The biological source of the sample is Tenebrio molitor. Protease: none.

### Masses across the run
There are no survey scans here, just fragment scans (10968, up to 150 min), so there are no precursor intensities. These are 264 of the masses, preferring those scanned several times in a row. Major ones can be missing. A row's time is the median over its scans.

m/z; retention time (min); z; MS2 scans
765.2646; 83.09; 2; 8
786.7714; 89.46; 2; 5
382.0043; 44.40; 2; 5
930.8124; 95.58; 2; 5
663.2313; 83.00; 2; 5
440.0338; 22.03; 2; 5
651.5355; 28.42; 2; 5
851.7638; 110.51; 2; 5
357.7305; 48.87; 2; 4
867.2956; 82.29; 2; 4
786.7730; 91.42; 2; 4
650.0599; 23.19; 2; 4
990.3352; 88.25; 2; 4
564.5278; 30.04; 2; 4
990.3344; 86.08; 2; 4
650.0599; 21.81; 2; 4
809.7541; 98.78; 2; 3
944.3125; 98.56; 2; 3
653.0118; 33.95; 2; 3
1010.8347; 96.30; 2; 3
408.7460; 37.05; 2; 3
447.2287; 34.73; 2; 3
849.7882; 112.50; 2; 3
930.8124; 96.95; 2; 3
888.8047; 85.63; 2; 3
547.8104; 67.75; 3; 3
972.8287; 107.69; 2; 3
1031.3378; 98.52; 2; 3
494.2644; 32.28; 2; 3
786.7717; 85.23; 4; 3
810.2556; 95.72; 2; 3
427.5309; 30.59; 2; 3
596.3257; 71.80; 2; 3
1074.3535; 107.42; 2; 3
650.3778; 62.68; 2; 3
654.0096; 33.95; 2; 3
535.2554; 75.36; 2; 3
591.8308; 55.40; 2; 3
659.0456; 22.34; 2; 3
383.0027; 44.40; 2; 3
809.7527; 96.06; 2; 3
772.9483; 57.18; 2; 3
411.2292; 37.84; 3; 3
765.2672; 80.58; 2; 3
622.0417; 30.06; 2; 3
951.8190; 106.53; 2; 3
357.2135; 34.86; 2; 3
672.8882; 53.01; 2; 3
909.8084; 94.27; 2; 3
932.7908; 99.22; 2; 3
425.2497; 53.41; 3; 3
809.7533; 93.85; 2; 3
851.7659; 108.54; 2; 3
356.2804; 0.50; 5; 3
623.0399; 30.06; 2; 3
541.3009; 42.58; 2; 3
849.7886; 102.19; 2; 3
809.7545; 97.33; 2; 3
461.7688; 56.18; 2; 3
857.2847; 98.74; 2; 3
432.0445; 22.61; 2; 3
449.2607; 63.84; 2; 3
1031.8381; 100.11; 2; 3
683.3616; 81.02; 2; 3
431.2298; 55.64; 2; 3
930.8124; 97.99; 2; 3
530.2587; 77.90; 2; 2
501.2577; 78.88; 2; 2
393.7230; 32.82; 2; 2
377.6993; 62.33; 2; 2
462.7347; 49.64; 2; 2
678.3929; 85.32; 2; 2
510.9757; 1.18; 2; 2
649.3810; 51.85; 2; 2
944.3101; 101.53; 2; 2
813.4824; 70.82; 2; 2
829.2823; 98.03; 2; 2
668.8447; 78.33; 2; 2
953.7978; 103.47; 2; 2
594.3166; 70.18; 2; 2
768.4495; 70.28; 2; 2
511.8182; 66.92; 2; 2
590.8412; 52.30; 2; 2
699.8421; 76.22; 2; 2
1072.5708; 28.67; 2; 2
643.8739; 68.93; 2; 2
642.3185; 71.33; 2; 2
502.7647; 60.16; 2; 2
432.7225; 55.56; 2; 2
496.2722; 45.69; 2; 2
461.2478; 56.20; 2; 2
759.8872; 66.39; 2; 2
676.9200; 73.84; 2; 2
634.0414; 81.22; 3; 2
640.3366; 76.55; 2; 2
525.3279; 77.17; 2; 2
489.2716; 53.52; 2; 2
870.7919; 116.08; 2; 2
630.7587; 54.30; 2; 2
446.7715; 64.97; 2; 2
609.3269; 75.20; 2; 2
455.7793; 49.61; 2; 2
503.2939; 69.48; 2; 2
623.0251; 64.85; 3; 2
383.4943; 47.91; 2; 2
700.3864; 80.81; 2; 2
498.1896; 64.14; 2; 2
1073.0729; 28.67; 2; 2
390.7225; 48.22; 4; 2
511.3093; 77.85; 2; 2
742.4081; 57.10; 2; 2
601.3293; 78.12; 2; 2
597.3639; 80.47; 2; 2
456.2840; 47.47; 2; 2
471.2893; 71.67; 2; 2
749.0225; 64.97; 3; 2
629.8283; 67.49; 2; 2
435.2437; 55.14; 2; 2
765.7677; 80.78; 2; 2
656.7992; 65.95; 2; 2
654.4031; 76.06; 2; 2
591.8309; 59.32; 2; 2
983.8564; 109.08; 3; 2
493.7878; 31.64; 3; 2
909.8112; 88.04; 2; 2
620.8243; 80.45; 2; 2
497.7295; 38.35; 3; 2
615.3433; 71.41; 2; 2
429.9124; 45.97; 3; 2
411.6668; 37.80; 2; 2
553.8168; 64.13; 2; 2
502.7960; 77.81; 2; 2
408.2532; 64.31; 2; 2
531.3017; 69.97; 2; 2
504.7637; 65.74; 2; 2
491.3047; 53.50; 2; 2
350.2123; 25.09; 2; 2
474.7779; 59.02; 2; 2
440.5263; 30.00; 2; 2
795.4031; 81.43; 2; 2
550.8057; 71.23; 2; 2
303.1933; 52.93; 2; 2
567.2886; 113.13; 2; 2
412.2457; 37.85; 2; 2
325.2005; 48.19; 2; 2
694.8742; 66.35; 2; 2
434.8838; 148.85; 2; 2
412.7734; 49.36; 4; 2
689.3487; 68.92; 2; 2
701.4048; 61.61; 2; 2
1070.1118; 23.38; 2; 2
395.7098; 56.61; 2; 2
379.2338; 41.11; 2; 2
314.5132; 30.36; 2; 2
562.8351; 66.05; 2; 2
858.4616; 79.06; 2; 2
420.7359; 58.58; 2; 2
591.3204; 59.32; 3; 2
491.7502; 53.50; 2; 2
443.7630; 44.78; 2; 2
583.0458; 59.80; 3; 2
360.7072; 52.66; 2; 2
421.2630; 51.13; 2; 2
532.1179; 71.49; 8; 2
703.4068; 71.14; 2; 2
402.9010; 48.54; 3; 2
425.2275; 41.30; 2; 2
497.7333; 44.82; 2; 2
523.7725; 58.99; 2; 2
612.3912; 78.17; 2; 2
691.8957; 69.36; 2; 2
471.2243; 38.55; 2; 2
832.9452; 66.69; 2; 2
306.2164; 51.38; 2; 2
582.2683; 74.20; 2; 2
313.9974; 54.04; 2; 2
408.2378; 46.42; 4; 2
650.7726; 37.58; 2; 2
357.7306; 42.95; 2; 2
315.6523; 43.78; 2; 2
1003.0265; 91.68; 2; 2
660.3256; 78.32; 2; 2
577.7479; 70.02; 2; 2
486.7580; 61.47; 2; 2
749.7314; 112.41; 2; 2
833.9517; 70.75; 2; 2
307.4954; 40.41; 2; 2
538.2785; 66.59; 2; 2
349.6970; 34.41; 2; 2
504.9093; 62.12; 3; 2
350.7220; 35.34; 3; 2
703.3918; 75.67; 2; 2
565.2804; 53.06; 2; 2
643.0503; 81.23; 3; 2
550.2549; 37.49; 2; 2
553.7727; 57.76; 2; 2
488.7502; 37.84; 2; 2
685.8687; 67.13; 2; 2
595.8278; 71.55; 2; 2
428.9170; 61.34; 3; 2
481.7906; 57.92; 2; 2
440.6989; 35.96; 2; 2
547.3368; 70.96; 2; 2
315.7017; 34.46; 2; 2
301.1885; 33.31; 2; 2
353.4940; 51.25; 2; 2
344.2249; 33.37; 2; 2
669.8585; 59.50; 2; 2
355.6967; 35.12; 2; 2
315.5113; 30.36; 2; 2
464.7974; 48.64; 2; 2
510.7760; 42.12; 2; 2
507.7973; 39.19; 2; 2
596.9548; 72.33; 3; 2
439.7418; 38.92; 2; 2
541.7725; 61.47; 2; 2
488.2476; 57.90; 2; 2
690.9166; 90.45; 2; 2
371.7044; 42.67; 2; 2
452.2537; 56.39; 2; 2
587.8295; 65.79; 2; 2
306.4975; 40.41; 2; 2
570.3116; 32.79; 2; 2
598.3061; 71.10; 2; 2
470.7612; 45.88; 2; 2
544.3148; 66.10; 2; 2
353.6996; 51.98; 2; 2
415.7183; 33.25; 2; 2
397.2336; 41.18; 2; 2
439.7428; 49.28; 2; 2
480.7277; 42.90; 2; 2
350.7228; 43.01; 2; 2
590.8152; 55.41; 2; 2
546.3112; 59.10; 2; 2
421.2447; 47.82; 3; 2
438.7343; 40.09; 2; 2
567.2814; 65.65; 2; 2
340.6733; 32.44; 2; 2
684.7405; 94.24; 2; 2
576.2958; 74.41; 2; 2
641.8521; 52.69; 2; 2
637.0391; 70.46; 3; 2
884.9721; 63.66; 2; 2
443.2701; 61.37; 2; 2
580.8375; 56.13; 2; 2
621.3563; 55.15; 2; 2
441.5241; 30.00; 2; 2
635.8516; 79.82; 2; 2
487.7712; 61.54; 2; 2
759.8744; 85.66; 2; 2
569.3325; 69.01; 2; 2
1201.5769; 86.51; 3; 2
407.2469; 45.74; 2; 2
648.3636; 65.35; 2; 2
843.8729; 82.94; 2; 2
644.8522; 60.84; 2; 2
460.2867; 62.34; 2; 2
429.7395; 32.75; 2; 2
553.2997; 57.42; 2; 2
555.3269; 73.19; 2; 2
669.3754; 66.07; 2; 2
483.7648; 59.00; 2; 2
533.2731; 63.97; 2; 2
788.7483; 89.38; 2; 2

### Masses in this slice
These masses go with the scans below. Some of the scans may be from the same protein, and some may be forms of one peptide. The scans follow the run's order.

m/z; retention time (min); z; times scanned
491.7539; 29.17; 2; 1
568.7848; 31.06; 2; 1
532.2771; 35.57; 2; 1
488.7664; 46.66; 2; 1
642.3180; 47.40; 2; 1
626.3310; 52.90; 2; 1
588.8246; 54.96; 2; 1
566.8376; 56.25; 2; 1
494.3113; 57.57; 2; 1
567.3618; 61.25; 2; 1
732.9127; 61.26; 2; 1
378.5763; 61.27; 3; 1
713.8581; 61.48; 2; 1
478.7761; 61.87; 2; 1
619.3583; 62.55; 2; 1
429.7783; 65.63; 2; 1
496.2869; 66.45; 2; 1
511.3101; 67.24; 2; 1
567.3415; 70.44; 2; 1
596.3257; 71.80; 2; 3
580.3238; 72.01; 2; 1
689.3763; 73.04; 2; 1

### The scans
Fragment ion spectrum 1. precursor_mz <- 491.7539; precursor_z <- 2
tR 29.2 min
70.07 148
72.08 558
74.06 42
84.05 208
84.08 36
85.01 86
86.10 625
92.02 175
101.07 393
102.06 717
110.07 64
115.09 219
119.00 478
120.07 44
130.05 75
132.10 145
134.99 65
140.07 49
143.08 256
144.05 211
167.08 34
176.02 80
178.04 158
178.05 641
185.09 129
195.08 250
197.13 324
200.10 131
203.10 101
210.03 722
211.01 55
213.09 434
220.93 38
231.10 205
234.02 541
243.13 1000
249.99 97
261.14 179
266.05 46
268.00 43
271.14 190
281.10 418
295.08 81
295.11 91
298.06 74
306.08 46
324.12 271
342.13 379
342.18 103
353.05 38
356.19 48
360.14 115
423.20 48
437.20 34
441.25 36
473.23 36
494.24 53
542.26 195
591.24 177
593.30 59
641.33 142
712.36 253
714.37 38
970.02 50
Potential peptides:
  AAQAVADHVT, probability 99%
Peak labels: 72.08 V immonium, 74.06 T immonium, 84.05 Q-NH3 immonium, 101.07 Q immonium, 102.06 y1-H2O, 110.07 H immonium, 115.09 a2, 120.07 y1, 143.08 b2, 271.14 b3, 342.18 b4, 356.19 y3, 423.20 internal-VADH, 441.25 b5, 542.26 y5, 641.33 y6, 712.36 y7

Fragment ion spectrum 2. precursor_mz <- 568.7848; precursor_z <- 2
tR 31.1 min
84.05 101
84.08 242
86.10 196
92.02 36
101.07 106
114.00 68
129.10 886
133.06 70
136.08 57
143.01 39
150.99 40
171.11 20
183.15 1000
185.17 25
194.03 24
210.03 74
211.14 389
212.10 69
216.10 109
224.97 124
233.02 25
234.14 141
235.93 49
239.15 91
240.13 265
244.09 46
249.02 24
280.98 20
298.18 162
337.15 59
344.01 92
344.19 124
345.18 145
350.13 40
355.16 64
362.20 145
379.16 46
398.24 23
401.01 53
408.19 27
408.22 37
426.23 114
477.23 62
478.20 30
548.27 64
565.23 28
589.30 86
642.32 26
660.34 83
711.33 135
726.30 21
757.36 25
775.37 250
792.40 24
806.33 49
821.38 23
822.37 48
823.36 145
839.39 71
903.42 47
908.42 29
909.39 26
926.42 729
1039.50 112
Potential peptides:
  PLSQYADQKS, probability 99%
Peak labels: 84.05 Q-NH3 immonium, 84.08 K-NH3 immonium, 86.10 L/I immonium, 101.07 Q immonium, 136.08 Y immonium, 183.15 a2, 211.14 b2, 216.10 internal-SQ, 234.14 y2, 244.09 internal-DQ, 298.18 b3, 344.19 y3-H2O, 345.18 y3-NH3, 350.13 internal-YAD, 362.20 y3, 379.16 internal-SQY, 398.24 a4, 408.22 b4-H2O, 426.23 b4, 477.23 y4, 478.20 internal-QYAD, 548.27 y5, 589.30 b5, 642.32 b6-H2O, 660.34 b6, 711.33 y6, 757.36 b7-H2O, 775.37 b7, 821.38 y7-H2O, 822.37 y7-NH3, 839.39 y7, 903.42 b8, 908.42 y8-H2O, 909.39 y8-NH3, 926.42 y8, 1039.50 y9

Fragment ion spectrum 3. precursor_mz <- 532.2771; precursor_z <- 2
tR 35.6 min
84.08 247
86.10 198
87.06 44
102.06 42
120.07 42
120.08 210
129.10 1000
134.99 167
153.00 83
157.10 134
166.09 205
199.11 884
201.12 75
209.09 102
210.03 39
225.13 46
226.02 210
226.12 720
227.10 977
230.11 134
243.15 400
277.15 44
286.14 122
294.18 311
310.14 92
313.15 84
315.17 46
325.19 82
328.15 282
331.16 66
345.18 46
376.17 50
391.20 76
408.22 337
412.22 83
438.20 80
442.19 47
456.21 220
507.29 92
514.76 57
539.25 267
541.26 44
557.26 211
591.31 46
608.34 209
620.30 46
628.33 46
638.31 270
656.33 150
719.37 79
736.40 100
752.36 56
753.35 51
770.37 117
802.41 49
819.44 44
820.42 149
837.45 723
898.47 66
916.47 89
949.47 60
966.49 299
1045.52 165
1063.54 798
Potential peptides:
  PETQTVNKF, probability 99%
Peak labels: 84.08 K-NH3 immonium, 87.06 N immonium, 102.06 E immonium, 120.08 F immonium, 166.09 y1, 199.11 a2, 201.12 internal-TV, 209.09 b2-H2O, 227.10 b2, 230.11 internal-TQ, 243.15 internal-NK, 277.15 y2-NH3, 294.18 y2, 310.14 b3-H2O, 313.15 internal-TQT-H2O, 315.17 internal-TVN, 328.15 b3, 331.16 internal-TQT, 391.20 y3-NH3, 408.22 y3, 438.20 b4-H2O, 456.21 b4, 507.29 y4, 539.25 b5-H2O, 557.26 b5, 591.31 y5-NH3, 608.34 y5, 628.33 a6, 638.31 b6-H2O, 656.33 b6, 719.37 y6-NH3, 736.40 y6, 752.36 b7-H2O, 753.35 b7-NH3, 770.37 b7, 819.44 y7-H2O, 820.42 y7-NH3, 837.45 y7, 898.47 b8, 949.47 y8-NH3, 966.49 y8, 1063.54 prec

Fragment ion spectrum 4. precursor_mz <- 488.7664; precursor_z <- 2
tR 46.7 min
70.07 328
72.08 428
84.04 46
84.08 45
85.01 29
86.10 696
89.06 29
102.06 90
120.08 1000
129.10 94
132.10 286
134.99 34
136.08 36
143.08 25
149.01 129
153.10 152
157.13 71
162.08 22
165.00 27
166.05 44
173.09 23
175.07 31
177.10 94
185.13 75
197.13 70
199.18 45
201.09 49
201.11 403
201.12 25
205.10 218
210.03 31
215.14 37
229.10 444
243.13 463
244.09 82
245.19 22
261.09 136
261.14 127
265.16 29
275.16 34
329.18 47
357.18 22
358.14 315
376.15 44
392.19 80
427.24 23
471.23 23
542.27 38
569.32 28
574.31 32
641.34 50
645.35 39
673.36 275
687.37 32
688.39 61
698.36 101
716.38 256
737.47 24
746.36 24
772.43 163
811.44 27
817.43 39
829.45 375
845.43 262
Potential peptides:
  FGVNRAAEL, probability 99%
Peak labels: 72.08 V immonium, 84.04 E-H2O immonium, 86.10 L/I immonium, 102.06 E immonium, 120.08 F immonium, 132.10 y1, 143.08 internal-AA, 173.09 internal-AE-CO, 177.10 a2, 201.09 internal-AE, 205.10 b2, 243.13 y2-H2O, 261.14 y2, 427.24 internal-GVNR, 574.31 b5, 645.35 b6, 673.36 y6, 688.39 a7, 716.38 b7, 772.43 y7, 811.44 y8-H2O, 817.43 a8, 829.45 y8, 845.43 b8

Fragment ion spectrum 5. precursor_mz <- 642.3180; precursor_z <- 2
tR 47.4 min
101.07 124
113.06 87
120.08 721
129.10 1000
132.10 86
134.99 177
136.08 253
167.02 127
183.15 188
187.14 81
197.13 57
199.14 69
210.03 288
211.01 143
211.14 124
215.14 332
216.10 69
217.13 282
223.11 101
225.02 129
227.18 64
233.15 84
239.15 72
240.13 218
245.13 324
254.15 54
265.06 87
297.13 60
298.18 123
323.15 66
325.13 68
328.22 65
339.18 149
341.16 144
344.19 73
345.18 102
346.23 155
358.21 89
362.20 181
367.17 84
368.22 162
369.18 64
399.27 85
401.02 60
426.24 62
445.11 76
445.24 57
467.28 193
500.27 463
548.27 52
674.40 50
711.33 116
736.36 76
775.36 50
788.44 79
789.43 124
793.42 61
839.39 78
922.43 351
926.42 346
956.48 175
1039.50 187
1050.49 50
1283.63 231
Relative to scan 2, this peptide measures about 147.07 Da heavier. Recurring here: that scan's y3, y5, y6, y7, y8 and y9. Moved by the same mass: that scan's b2 to 358.21 (b3 here), b3 to 445.24 (b4 here), b5 to 736.36 (b6 here), b7 to 922.43 (b8 here), b8 to 1050.49 (b9 here).
Potential peptides:
  FPLSQYADQKS, probability 98%
Peak labels: 101.07 Q immonium, 120.08 F immonium, 136.08 Y immonium, 217.13 a2, 245.13 b2, 298.18 internal-PLS, 344.19 y3-H2O, 345.18 y3-NH3, 358.21 b3, 362.20 y3, 426.24 internal-PLSQ, 445.24 b4, 548.27 y5, 711.33 y6, 736.36 b6, 839.39 y7, 922.43 b8, 926.42 y8, 1039.50 y9, 1050.49 b9, 1283.63 prec

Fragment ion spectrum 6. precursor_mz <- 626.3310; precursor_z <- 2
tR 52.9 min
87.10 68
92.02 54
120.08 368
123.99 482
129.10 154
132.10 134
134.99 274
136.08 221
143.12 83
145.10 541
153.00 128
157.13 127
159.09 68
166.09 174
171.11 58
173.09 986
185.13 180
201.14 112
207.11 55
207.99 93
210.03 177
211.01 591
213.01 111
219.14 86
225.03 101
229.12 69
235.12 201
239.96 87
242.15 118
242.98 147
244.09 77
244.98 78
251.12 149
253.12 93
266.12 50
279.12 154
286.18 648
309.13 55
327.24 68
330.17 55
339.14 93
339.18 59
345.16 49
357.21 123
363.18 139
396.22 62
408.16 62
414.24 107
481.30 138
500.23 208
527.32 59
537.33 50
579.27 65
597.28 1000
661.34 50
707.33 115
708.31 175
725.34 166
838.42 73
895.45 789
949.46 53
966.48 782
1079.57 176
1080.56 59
Potential peptides:
  TALAGIQPHQCL, probability 99%
Peak labels: 132.10 y1, 143.12 internal-GI-CO, 145.10 a2, 157.13 internal-AL-CO, 171.11 internal-GI, 173.09 b2, 185.13 internal-AL, 235.12 internal-PH, 242.15 internal-IQ, 266.12 internal-HQ, 286.18 b3, 345.16 y3-H2O, 357.21 b4, 363.18 y6++, 396.22 b5-H2O, 414.24 b5, 500.23 y4, 527.32 b6, 597.28 y5, 708.31 y6-NH3, 725.34 y6, 838.42 y7, 895.45 y8, 949.46 y9-NH3, 966.48 y9, 1079.57 y10

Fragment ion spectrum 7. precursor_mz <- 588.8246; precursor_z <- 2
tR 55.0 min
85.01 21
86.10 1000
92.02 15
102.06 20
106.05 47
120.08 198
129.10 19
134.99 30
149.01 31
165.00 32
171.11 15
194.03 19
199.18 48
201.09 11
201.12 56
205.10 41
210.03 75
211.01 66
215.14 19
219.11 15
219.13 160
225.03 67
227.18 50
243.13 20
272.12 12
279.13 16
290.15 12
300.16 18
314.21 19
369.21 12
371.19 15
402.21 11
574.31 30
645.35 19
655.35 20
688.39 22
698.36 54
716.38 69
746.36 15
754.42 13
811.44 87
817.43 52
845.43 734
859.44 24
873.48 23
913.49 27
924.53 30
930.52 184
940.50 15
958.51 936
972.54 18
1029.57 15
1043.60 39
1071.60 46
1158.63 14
Compared with scan 4, the neutral mass is about 200.12 Da heavier. Recurring here: that scan's b2, b5, b6, b7 and b8. Moved by the same mass: that scan's y6 to 873.48 (y8 here), y7 to 972.54 (y9 here), y8 to 1029.57 (y10 here).
Potential peptides:
  FGVNRAAELLS, probability 99%
Peak labels: 86.10 L/I immonium, 102.06 E immonium, 106.05 y1, 120.08 F immonium, 199.18 internal-LL-CO, 201.09 internal-AE, 201.12 y2-H2O, 205.10 b2, 215.14 internal-EL-CO, 219.13 y2, 227.18 internal-LL, 243.13 internal-EL, 272.12 internal-AAE, 314.21 y3-H2O, 574.31 b5, 645.35 b6, 688.39 a7, 716.38 b7, 817.43 a8, 845.43 b8, 873.48 y8, 930.52 a9, 940.50 b9-H2O, 958.51 b9, 972.54 y9, 1029.57 y10, 1043.60 a10, 1071.60 b10

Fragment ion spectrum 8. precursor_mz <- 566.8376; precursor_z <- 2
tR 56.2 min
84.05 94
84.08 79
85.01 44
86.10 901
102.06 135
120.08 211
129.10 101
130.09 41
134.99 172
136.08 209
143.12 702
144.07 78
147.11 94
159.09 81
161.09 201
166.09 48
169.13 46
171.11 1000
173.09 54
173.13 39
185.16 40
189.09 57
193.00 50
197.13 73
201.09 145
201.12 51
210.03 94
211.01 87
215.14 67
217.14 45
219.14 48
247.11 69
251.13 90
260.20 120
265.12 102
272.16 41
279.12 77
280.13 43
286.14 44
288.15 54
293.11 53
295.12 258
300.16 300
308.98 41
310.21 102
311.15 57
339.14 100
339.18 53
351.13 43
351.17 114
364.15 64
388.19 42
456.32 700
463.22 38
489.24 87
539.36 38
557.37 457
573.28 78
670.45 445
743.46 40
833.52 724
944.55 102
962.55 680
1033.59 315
Potential peptides:
  VAEYLTPVLK, probability 99%
Peak labels: 84.05 E-H2O immonium, 84.08 K-NH3 immonium, 86.10 L/I immonium, 102.06 E immonium, 129.10 y1-H2O, 130.09 y1-NH3, 136.08 Y immonium, 143.12 a2, 147.11 y1, 169.13 internal-PV-CO, 171.11 b2, 173.09 internal-AE-CO, 197.13 internal-PV, 201.09 internal-AE, 215.14 internal-LT, 260.20 y2, 265.12 internal-EY-CO, 272.16 a3, 293.11 internal-EY, 300.16 b3, 310.21 internal-PVL, 364.15 internal-AEY, 456.32 y4, 463.22 b4, 539.36 y5-H2O, 557.37 y5, 670.45 y6, 833.52 y7, 944.55 y8-H2O, 962.55 y8, 1033.59 y9

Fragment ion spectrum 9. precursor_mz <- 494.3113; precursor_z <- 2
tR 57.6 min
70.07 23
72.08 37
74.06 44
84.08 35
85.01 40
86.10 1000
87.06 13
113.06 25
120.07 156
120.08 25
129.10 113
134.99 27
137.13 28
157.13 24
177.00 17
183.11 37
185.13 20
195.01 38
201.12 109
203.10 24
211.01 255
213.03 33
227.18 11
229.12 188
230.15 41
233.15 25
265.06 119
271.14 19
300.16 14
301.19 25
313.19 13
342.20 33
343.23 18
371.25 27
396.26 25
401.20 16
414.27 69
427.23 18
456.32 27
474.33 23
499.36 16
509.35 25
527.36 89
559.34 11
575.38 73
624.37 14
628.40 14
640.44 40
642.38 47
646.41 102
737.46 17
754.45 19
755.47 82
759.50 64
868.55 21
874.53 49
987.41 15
Potential peptides:
  IDIATKILT, probability 99%
Peak labels: 74.06 T immonium, 84.08 K-NH3 immonium, 86.10 L/I immonium, 120.07 y1, 157.13 internal-IA-CO, 185.13 internal-IA, 201.12 a2, 227.18 internal-IL, 229.12 b2, 230.15 internal-TK, 233.15 y2, 300.16 internal-DIA, 301.19 internal-ATK, 342.20 b3, 343.23 internal-TKI, 371.25 y7-H2O++, 401.20 internal-DIAT, 414.27 internal-IATK, 456.32 y4-H2O, 474.33 y4, 575.38 y5, 624.37 b6-H2O, 628.40 y6-H2O, 642.38 b6, 646.41 y6, 737.46 b7-H2O, 755.47 b7, 759.50 y7, 868.55 b8, 874.53 y8

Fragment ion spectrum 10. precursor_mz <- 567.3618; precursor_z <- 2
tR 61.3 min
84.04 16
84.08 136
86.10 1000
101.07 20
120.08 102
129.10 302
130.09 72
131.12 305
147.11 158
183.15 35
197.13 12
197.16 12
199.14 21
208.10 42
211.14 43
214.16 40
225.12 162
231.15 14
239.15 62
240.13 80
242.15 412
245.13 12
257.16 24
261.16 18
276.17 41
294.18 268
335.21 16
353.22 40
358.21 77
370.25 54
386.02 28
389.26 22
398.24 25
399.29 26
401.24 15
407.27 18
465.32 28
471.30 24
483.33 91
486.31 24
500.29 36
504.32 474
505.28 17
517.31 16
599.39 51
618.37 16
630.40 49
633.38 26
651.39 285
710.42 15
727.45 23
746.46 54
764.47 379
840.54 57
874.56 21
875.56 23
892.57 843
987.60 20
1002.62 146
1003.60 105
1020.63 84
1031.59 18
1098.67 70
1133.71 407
Potential peptides:
  IQKLFPIFK, probability 99%
Peak labels: 84.04 Q-NH3 immonium, 84.08 K-NH3 immonium, 86.10 L/I immonium, 101.07 Q immonium, 120.08 F immonium, 129.10 y1-H2O, 130.09 y1-NH3, 147.11 y1, 183.15 internal-PI-CO, 211.14 internal-PI, 214.16 a2, 225.12 b2-NH3, 242.15 b2, 245.13 internal-FP, 257.16 internal-QK, 261.16 internal-LF, 276.17 y2-H2O, 294.18 y2, 353.22 b3-NH3, 358.21 internal-LFP, 370.25 b3, 389.26 y3-H2O, 407.27 y3, 465.32 b4-H2O, 471.30 internal-LFPI, 483.33 b4, 486.31 y4-H2O, 504.32 y4, 505.28 internal-FPIF, 517.31 internal-QKLF, 630.40 b5, 651.39 y5, 710.42 b6-NH3, 727.45 b6, 764.47 y6, 840.54 b7, 892.57 y7, 987.60 b8, 1003.60 y8-NH3, 1020.63 y8, 1133.71 prec

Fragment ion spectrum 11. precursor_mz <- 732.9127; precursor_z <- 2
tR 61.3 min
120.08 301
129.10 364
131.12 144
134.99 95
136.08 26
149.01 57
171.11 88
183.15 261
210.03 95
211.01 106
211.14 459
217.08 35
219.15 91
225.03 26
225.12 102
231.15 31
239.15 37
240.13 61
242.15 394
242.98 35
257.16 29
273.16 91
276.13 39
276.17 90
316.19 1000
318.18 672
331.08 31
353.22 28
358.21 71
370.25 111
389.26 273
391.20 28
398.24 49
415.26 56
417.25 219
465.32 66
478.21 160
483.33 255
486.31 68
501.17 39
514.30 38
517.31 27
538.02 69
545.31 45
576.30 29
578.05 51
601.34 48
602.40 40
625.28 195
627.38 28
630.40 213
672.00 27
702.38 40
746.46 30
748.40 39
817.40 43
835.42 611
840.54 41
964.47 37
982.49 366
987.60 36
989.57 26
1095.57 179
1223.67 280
Against scan 10, the neutral mass is about 331.10 Da heavier. Shared peaks include that scan's b2, b3, b4, b5, b7 and b8. Shifted by that mass: scan 10's y1 to 478.21 (y4 here), y2 to 625.28 (y5 here), y4 to 835.42 (y7 here), y5 to 982.49 (y8 here), y6 to 1095.57 (y9 here).
Potential peptides:
  IQKLFPIFKDTD, probability 99%
Peak labels: 120.08 F immonium, 217.08 y2-H2O, 225.12 b2-NH3, 242.15 b2, 353.22 b3-NH3, 358.21 internal-LFP, 370.25 b3, 389.26 internal-KLF, 391.20 internal-FKD, 465.32 b4-H2O, 478.21 y4, 483.33 b4, 486.31 internal-KLFP, 517.31 internal-QKLF, 601.34 internal-PIFKD, 602.40 a5, 625.28 y5, 630.40 b5, 702.38 internal-PIFKDT, 817.40 y7-H2O, 835.42 y7, 840.54 b7, 964.47 y8-H2O, 982.49 y8, 987.60 b8, 1095.57 y9, 1223.67 y10

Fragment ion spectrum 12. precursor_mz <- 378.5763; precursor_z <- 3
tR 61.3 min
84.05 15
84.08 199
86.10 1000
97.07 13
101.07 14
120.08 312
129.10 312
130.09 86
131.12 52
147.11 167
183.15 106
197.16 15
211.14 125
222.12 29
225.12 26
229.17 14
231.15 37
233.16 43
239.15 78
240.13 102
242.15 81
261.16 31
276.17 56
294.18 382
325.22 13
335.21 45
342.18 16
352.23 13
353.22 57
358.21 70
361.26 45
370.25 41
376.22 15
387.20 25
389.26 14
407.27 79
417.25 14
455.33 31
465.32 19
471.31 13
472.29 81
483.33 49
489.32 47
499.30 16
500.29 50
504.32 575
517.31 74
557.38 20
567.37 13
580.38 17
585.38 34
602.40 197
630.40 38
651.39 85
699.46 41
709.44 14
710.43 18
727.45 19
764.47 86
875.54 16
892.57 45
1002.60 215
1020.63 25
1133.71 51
Same neutral mass as scan 10, in a different charge state and at about the same time. The peaks in common include that scan's y1, y2, y3, y4, y5, y6, y7 and y8.
Potential peptides:
  IQKLFPIFK, probability 99%
Peak labels: 84.05 Q-NH3 immonium, 84.08 K-NH3 immonium, 86.10 L/I immonium, 101.07 Q immonium, 120.08 F immonium, 129.10 y1-H2O, 130.09 y1-NH3, 147.11 y1, 183.15 internal-PI-CO, 211.14 internal-PI, 225.12 b2-NH3, 233.16 b4-H2O++, 242.15 b2, 261.16 internal-LF, 276.17 y2-H2O, 294.18 y2, 352.23 b3-H2O, 353.22 b3-NH3, 358.21 internal-LFP, 370.25 b3, 389.26 y3-H2O, 407.27 y3, 455.33 a4, 465.32 b4-H2O, 483.33 b4, 504.32 y4, 517.31 internal-QKLF, 602.40 a5, 630.40 b5, 651.39 y5, 709.44 b6-H2O, 710.43 b6-NH3, 727.45 b6, 764.47 y6, 875.54 y7-NH3, 892.57 y7, 1020.63 y8, 1133.71 prec

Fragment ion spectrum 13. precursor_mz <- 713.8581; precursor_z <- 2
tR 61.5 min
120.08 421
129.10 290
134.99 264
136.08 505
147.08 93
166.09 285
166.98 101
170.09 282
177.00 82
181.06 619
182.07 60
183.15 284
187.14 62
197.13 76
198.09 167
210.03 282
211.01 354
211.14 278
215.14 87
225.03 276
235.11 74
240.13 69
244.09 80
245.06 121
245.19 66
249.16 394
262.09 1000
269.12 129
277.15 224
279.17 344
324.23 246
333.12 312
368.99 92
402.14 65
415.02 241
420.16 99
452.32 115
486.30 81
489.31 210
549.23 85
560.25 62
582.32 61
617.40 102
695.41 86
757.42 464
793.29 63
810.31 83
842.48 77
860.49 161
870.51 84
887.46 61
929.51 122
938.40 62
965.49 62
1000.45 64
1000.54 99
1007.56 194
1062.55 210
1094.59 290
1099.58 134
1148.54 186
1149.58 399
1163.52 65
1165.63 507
Potential peptides:
  NM[Oxidation]ASFNEKPIIF, probability 99%
Peak labels: 120.08 F immonium, 166.09 y1, 198.09 b2-CH4SO, 245.06 b2-NH3, 262.09 b2, 269.12 b3-CH4SO, 279.17 y2, 324.23 internal-PII, 333.12 b3, 402.14 b4-H2O, 420.16 b4, 452.32 internal-KPII, 489.31 y4, 617.40 y5, 793.29 b7-NH3, 810.31 b7, 842.48 y7-H2O, 860.49 y7, 938.40 b8, 1007.56 y8, 1094.59 y9, 1148.54 b10, 1165.63 y10

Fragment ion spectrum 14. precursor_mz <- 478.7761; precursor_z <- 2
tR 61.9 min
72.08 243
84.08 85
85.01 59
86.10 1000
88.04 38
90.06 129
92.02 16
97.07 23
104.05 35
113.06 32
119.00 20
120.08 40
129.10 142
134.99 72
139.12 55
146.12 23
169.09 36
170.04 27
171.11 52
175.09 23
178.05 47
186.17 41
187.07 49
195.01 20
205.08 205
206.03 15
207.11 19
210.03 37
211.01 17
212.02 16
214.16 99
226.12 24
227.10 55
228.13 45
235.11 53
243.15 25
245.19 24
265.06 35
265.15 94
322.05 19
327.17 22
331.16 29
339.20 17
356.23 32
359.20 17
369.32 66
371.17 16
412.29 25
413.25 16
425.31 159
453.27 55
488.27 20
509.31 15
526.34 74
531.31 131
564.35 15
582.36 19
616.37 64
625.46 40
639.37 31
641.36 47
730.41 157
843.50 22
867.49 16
Potential peptides:
  [Acetyl]-ALNKLGIDA, probability 99%
Peak labels: 84.08 K-NH3 immonium, 86.10 L/I immonium, 88.04 D immonium, 90.06 y1, 171.11 internal-LG, 187.07 y2-H2O, 205.08 y2, 228.13 internal-LN, 243.15 internal-NK, 356.23 internal-LNK, 412.29 internal-KLGI, 413.25 internal-NKLG, 488.27 y5, 564.35 b5-H2O, 582.36 b5, 616.37 y6, 730.41 y7, 843.50 y8, 867.49 b8

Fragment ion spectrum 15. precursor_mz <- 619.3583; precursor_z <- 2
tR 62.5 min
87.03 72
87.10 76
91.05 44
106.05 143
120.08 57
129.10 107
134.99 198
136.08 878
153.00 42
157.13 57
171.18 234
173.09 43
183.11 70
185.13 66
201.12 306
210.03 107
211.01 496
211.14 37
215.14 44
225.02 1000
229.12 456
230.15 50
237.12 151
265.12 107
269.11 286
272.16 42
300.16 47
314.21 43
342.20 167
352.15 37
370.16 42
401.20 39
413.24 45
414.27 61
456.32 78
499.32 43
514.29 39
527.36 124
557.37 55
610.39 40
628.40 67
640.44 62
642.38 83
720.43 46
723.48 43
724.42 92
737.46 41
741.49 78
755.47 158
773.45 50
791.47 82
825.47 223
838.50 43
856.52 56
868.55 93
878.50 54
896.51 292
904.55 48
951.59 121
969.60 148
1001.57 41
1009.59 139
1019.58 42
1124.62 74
Against scan 9, this peptide measures about 250.09 Da heavier. Recurring here: scan 9's b2, b3, b6, b7 and b8. Moved by the same mass: that scan's y1 to 370.16 (y3 here), y4 to 724.42 (y6 here), y5 to 825.47 (y7 here), y6 to 896.51 (y8 here), y7 to 1009.59 (y9 here).
Potential peptides:
  IDIATKILTYS, probability 99%
Peak labels: 106.05 y1, 136.08 Y immonium, 157.13 internal-IA-CO, 173.09 internal-AT, 185.13 internal-IA, 201.12 a2, 215.14 internal-LT, 229.12 b2, 230.15 internal-TK, 237.12 internal-TY-CO, 265.12 internal-TY, 269.11 y2, 300.16 internal-DIA, 314.21 a3, 342.20 b3, 352.15 y3-H2O, 370.16 y3, 401.20 internal-DIAT, 413.24 b4, 414.27 internal-IATK, 456.32 internal-TKIL, 514.29 b5, 642.38 b6, 724.42 y6, 737.46 b7-H2O, 755.47 b7, 825.47 y7, 868.55 b8, 878.50 y8-H2O, 896.51 y8, 951.59 b9-H2O, 969.60 b9, 1009.59 y9, 1124.62 y10

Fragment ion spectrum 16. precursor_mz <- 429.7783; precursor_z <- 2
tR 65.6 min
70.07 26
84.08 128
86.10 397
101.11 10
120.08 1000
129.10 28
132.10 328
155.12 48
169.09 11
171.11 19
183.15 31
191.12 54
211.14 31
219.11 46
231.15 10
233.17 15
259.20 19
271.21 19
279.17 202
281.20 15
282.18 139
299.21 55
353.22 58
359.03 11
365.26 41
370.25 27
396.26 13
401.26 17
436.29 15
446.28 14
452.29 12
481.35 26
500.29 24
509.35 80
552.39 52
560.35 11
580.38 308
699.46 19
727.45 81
Potential peptides:
  KVAPIAFL, probability 99%
Peak labels: 70.07 P immonium, 84.08 K-NH3 immonium, 86.10 L/I immonium, 101.11 a1, 120.08 F immonium, 132.10 y1, 171.11 internal-VA, 191.12 internal-AF-CO, 211.14 b2-NH3, 219.11 internal-AF, 271.21 a3, 279.17 y2, 281.20 b3-H2O, 282.18 b3-NH3, 299.21 b3, 353.22 internal-APIA, 396.26 b4, 481.35 a5, 509.35 b5, 552.39 a6, 560.35 y5, 580.38 b6, 699.46 a7, 727.45 b7

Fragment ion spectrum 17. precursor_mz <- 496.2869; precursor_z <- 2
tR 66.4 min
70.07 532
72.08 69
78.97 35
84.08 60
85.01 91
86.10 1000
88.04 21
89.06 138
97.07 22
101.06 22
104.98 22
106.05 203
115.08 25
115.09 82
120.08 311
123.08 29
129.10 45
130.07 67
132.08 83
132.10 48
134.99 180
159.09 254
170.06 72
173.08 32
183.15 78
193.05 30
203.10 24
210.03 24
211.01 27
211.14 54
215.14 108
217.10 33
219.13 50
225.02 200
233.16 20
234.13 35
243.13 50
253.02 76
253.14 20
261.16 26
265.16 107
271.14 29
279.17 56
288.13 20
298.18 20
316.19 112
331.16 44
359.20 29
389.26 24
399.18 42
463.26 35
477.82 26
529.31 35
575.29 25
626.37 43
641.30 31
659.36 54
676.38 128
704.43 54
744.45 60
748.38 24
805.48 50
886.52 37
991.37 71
Potential peptides:
  WTKLFPLS, probability 99%
Peak labels: 70.07 P immonium, 84.08 K-NH3 immonium, 86.10 L/I immonium, 88.04 y1-H2O, 106.05 y1, 120.08 F immonium, 159.09 W immonium, 183.15 internal-PL-CO, 211.14 internal-PL, 219.13 y2, 233.16 internal-LF-CO, 261.16 internal-LF, 288.13 b2, 298.18 y3-H2O, 316.19 y3, 389.26 internal-KLF, 463.26 y4, 529.31 b4, 659.36 b5-NH3, 676.38 b5, 704.43 y6, 805.48 y7, 886.52 b7

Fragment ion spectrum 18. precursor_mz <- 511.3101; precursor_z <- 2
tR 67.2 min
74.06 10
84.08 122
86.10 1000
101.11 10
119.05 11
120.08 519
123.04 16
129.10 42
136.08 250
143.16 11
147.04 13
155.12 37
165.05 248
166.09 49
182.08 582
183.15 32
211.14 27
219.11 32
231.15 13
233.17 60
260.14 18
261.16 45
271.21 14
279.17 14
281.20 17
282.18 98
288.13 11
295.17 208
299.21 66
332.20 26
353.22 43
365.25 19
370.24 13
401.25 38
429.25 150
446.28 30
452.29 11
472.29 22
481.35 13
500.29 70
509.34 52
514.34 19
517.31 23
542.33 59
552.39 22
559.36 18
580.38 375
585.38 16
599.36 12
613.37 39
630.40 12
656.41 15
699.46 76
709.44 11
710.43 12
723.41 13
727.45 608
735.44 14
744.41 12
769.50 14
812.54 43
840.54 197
Relative to scan 16, the neutral mass is about 163.06 Da heavier. Shared peaks include scan 16's b3, b5, b6 and b7. Shifted by that mass: scan 16's y1 to 295.17 (y2 here), y5 to 723.41 (y6 here).
Potential peptides:
  KVAPIAFLY, probability 99%
Peak labels: 84.08 K-NH3 immonium, 86.10 L/I immonium, 101.11 a1, 120.08 F immonium, 136.08 Y immonium, 182.08 y1, 211.14 b2-NH3, 219.11 internal-AF, 233.17 internal-FL-CO, 261.16 internal-FL, 271.21 a3, 281.20 b3-H2O, 282.18 b3-NH3, 295.17 y2, 299.21 b3, 332.20 internal-IAF, 353.22 internal-APIA, 429.25 internal-PIAF, 481.35 a5, 509.34 b5, 542.33 internal-PIAFL, 552.39 a6, 580.38 b6, 699.46 a7, 709.44 b7-H2O, 723.41 y6, 727.45 b7, 812.54 a8, 840.54 b8

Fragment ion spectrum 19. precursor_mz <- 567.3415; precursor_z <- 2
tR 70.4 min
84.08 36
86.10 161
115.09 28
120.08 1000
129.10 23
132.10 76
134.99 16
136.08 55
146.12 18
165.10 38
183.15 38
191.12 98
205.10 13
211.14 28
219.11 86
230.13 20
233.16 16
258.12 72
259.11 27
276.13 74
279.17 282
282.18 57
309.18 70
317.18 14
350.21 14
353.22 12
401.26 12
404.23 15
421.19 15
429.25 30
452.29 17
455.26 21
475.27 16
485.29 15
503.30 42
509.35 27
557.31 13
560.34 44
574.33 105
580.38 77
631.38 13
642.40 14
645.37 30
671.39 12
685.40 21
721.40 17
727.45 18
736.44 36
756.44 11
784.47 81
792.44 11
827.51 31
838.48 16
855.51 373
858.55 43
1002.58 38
Against scan 16, the neutral mass is about 275.13 Da heavier. Shared peaks include scan 16's y1, y2 and y5. Shifted by that mass: scan 16's b3 to 574.33 (b5 here), b4 to 671.39 (b6 here), b5 to 784.47 (b7 here), b6 to 855.51 (b8 here), b7 to 1002.58 (b9 here).
Potential peptides:
  FQKVAPIAFL, probability 99%
Peak labels: 84.08 K-NH3 immonium, 86.10 L/I immonium, 120.08 F immonium, 132.10 y1, 183.15 internal-PI-CO, 191.12 internal-AF-CO, 211.14 internal-PI, 219.11 internal-AF, 258.12 b2-H2O, 259.11 b2-NH3, 276.13 b2, 279.17 y2, 282.18 internal-API, 350.21 y3, 353.22 internal-APIA, 404.23 b3, 429.25 internal-PIAF, 485.29 b4-H2O, 503.30 b4, 557.31 b5-NH3, 560.34 y5, 574.33 b5, 631.38 y6, 671.39 b6, 784.47 b7, 827.51 a8, 838.48 b8-NH3, 855.51 b8, 858.55 y8, 1002.58 b9

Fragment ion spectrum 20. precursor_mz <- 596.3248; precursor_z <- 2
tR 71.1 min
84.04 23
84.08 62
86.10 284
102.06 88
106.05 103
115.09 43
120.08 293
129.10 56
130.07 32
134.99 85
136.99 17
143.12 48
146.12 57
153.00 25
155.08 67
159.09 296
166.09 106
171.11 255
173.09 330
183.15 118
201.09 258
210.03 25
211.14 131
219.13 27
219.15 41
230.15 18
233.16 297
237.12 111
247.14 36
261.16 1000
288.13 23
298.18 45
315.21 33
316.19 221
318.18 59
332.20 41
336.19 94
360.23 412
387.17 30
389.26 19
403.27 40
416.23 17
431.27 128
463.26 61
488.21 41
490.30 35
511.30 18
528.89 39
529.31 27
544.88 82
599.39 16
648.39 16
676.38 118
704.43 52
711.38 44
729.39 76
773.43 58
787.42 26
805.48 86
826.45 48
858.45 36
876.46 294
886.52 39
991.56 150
Against scan 17, the neutral mass is about 200.08 Da heavier. Recurring here: that scan's y1, y2, y3, y4, y6 and y7. Moved by the same mass: that scan's b2 to 488.21 (b4 here), b4 to 729.39 (b6 here), b5 to 876.46 (b7 here).
Potential peptides:
  AEWTKLFPLS, probability 99%
Peak labels: 84.04 E-H2O immonium, 84.08 K-NH3 immonium, 86.10 L/I immonium, 102.06 E immonium, 106.05 y1, 120.08 F immonium, 159.09 W immonium, 173.09 a2, 201.09 b2, 219.13 y2, 298.18 y3-H2O, 316.19 y3, 387.17 b3, 389.26 internal-KLF, 416.23 internal-WTK, 463.26 y4, 488.21 b4, 490.30 internal-TKLF, 529.31 internal-WTKL, 704.43 y6, 711.38 b6-H2O, 729.39 b6, 805.48 y7, 858.45 b7-H2O, 876.46 b7, 991.56 y8

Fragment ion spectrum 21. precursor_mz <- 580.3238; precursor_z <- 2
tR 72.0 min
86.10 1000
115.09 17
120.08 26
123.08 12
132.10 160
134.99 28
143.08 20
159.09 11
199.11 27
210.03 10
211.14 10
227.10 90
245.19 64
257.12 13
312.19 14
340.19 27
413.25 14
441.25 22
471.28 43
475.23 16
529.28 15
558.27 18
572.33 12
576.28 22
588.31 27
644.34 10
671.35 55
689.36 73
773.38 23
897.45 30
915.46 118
Potential peptides:
  AAIGGAFTPEIL, probability 99%
Peak labels: 86.10 L/I immonium, 115.09 a2, 120.08 F immonium, 132.10 y1, 143.08 b2, 199.11 internal-TP, 227.10 internal-PE, 245.19 y2, 340.19 internal-PEI, 413.25 a6, 441.25 b6, 471.28 y4, 572.33 y5, 588.31 b7, 671.35 b8-H2O, 689.36 b8, 897.45 b10-H2O, 915.46 b10

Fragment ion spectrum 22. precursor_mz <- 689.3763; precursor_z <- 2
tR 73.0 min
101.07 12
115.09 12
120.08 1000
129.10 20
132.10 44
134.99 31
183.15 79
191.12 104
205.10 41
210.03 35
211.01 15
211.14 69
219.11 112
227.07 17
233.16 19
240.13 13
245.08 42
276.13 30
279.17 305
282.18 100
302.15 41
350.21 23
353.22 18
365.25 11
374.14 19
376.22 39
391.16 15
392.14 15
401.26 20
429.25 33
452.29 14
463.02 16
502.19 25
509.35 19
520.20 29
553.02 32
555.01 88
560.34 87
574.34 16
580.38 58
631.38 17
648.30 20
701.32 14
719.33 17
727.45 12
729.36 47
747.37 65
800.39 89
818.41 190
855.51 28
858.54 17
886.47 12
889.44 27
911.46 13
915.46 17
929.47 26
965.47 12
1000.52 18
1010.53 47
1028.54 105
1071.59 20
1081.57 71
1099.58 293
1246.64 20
Relative to scan 19, this peptide measures about 244.07 Da heavier. The peaks in common include scan 19's y1, y2, y3, y5, y6 and y8. Moved by the same mass: that scan's b2 to 520.20 (b4 here), b3 to 648.30 (b5 here), b4 to 747.37 (b6 here), b5 to 818.41 (b7 here), b6 to 915.46 (b8 here).
Potential peptides:
  EDFQKVAPIAFL, probability 99%
Peak labels: 101.07 Q immonium, 120.08 F immonium, 132.10 y1, 183.15 internal-PI-CO, 191.12 internal-AF-CO, 211.14 internal-PI, 219.11 internal-AF, 227.07 b2-H2O, 245.08 b2, 276.13 internal-FQ, 279.17 y2, 282.18 internal-API, 350.21 y3, 353.22 internal-APIA, 374.14 b3-H2O, 391.16 internal-DFQ, 392.14 b3, 429.25 internal-PIAF, 502.19 b4-H2O, 520.20 b4, 560.34 y5, 631.38 y6, 648.30 b5, 729.36 b6-H2O, 747.37 b6, 800.39 b7-H2O, 818.41 b7, 858.54 y8, 915.46 b8, 1010.53 b9-H2O, 1028.54 b9, 1071.59 a10, 1081.57 b10-H2O, 1099.58 b10, 1246.64 b11

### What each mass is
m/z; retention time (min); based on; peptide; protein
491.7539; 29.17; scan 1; AAQAVADHVT; Malic enzyme (A0A8J6HDE1)
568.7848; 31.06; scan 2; PLSQYADQKS; Carboxylic ester hydrolase (A0A0K1YW83)
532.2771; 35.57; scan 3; PETQTVNKF; Carboxylic ester hydrolase (A0A0K1YW83)
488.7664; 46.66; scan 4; FGVNRAAEL; Carboxylic ester hydrolase (A0A0K1YW83)
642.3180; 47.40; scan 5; FPLSQYADQKS; Carboxylic ester hydrolase (A0A0K1YW83)
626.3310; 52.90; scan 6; TALAGIQPHQCL; Malic enzyme (A0A8J6HDE1)
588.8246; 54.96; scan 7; FGVNRAAELLS; Carboxylic ester hydrolase (A0A0K1YW83)
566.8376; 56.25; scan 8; VAEYLTPVLK; ATG3
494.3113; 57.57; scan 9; IDIATKILT; Malic enzyme (A0A8J6HDE1)
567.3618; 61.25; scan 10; IQKLFPIFK; Carboxylic ester hydrolase (A0A0K1YW83)
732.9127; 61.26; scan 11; IQKLFPIFKDTD; Carboxylic ester hydrolase (A0A0K1YW83)
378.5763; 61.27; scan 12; IQKLFPIFK; Carboxylic ester hydrolase (A0A0K1YW83)
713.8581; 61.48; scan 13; NM[Oxidation]ASFNEKPIIF; Malic enzyme (A0A8J6HDE1)
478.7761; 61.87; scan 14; [Acetyl]-ALNKLGIDA; Phosphoglycerate kinase (A0A8J6HLK6)
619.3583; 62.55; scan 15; IDIATKILTYS; Malic enzyme (A0A8J6HDE1)
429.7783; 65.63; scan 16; KVAPIAFL; Carboxylic ester hydrolase (A0A0K1YW83)
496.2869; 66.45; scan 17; WTKLFPLS; Carboxylic ester hydrolase (A0A0K1YW83)
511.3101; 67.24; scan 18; KVAPIAFLY; Carboxylic ester hydrolase (A0A0K1YW83)
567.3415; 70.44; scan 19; FQKVAPIAFL; Carboxylic ester hydrolase (A0A0K1YW83)
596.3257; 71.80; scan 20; AEWTKLFPLS; Carboxylic ester hydrolase (A0A0K1YW83)
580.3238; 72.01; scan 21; AAIGGAFTPEIL; Malic enzyme (A0A8J6HDE1)
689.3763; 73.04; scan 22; EDFQKVAPIAFL; Carboxylic ester hydrolase (A0A0K1YW83)

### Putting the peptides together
- Scans 1, 6, 9, 13, 15 and 21: 6 peptides of Malic enzyme (GEV33_010636, A0A8J6HDE1). These scans cover residues 932-943, 1149-1160, 1236-1245, 1266-1276 and 1742-1753 of its 2323 residues.
- Scans 2, 3, 4, 5, 7, 10, 11, 12, 16, 17, 18, 19, 20 and 22: 13 peptides of Carboxylic ester hydrolase (A0A0K1YW83). These scans cover residues 364-376, 419-429, 475-495 and 550-566 of its 567 residues.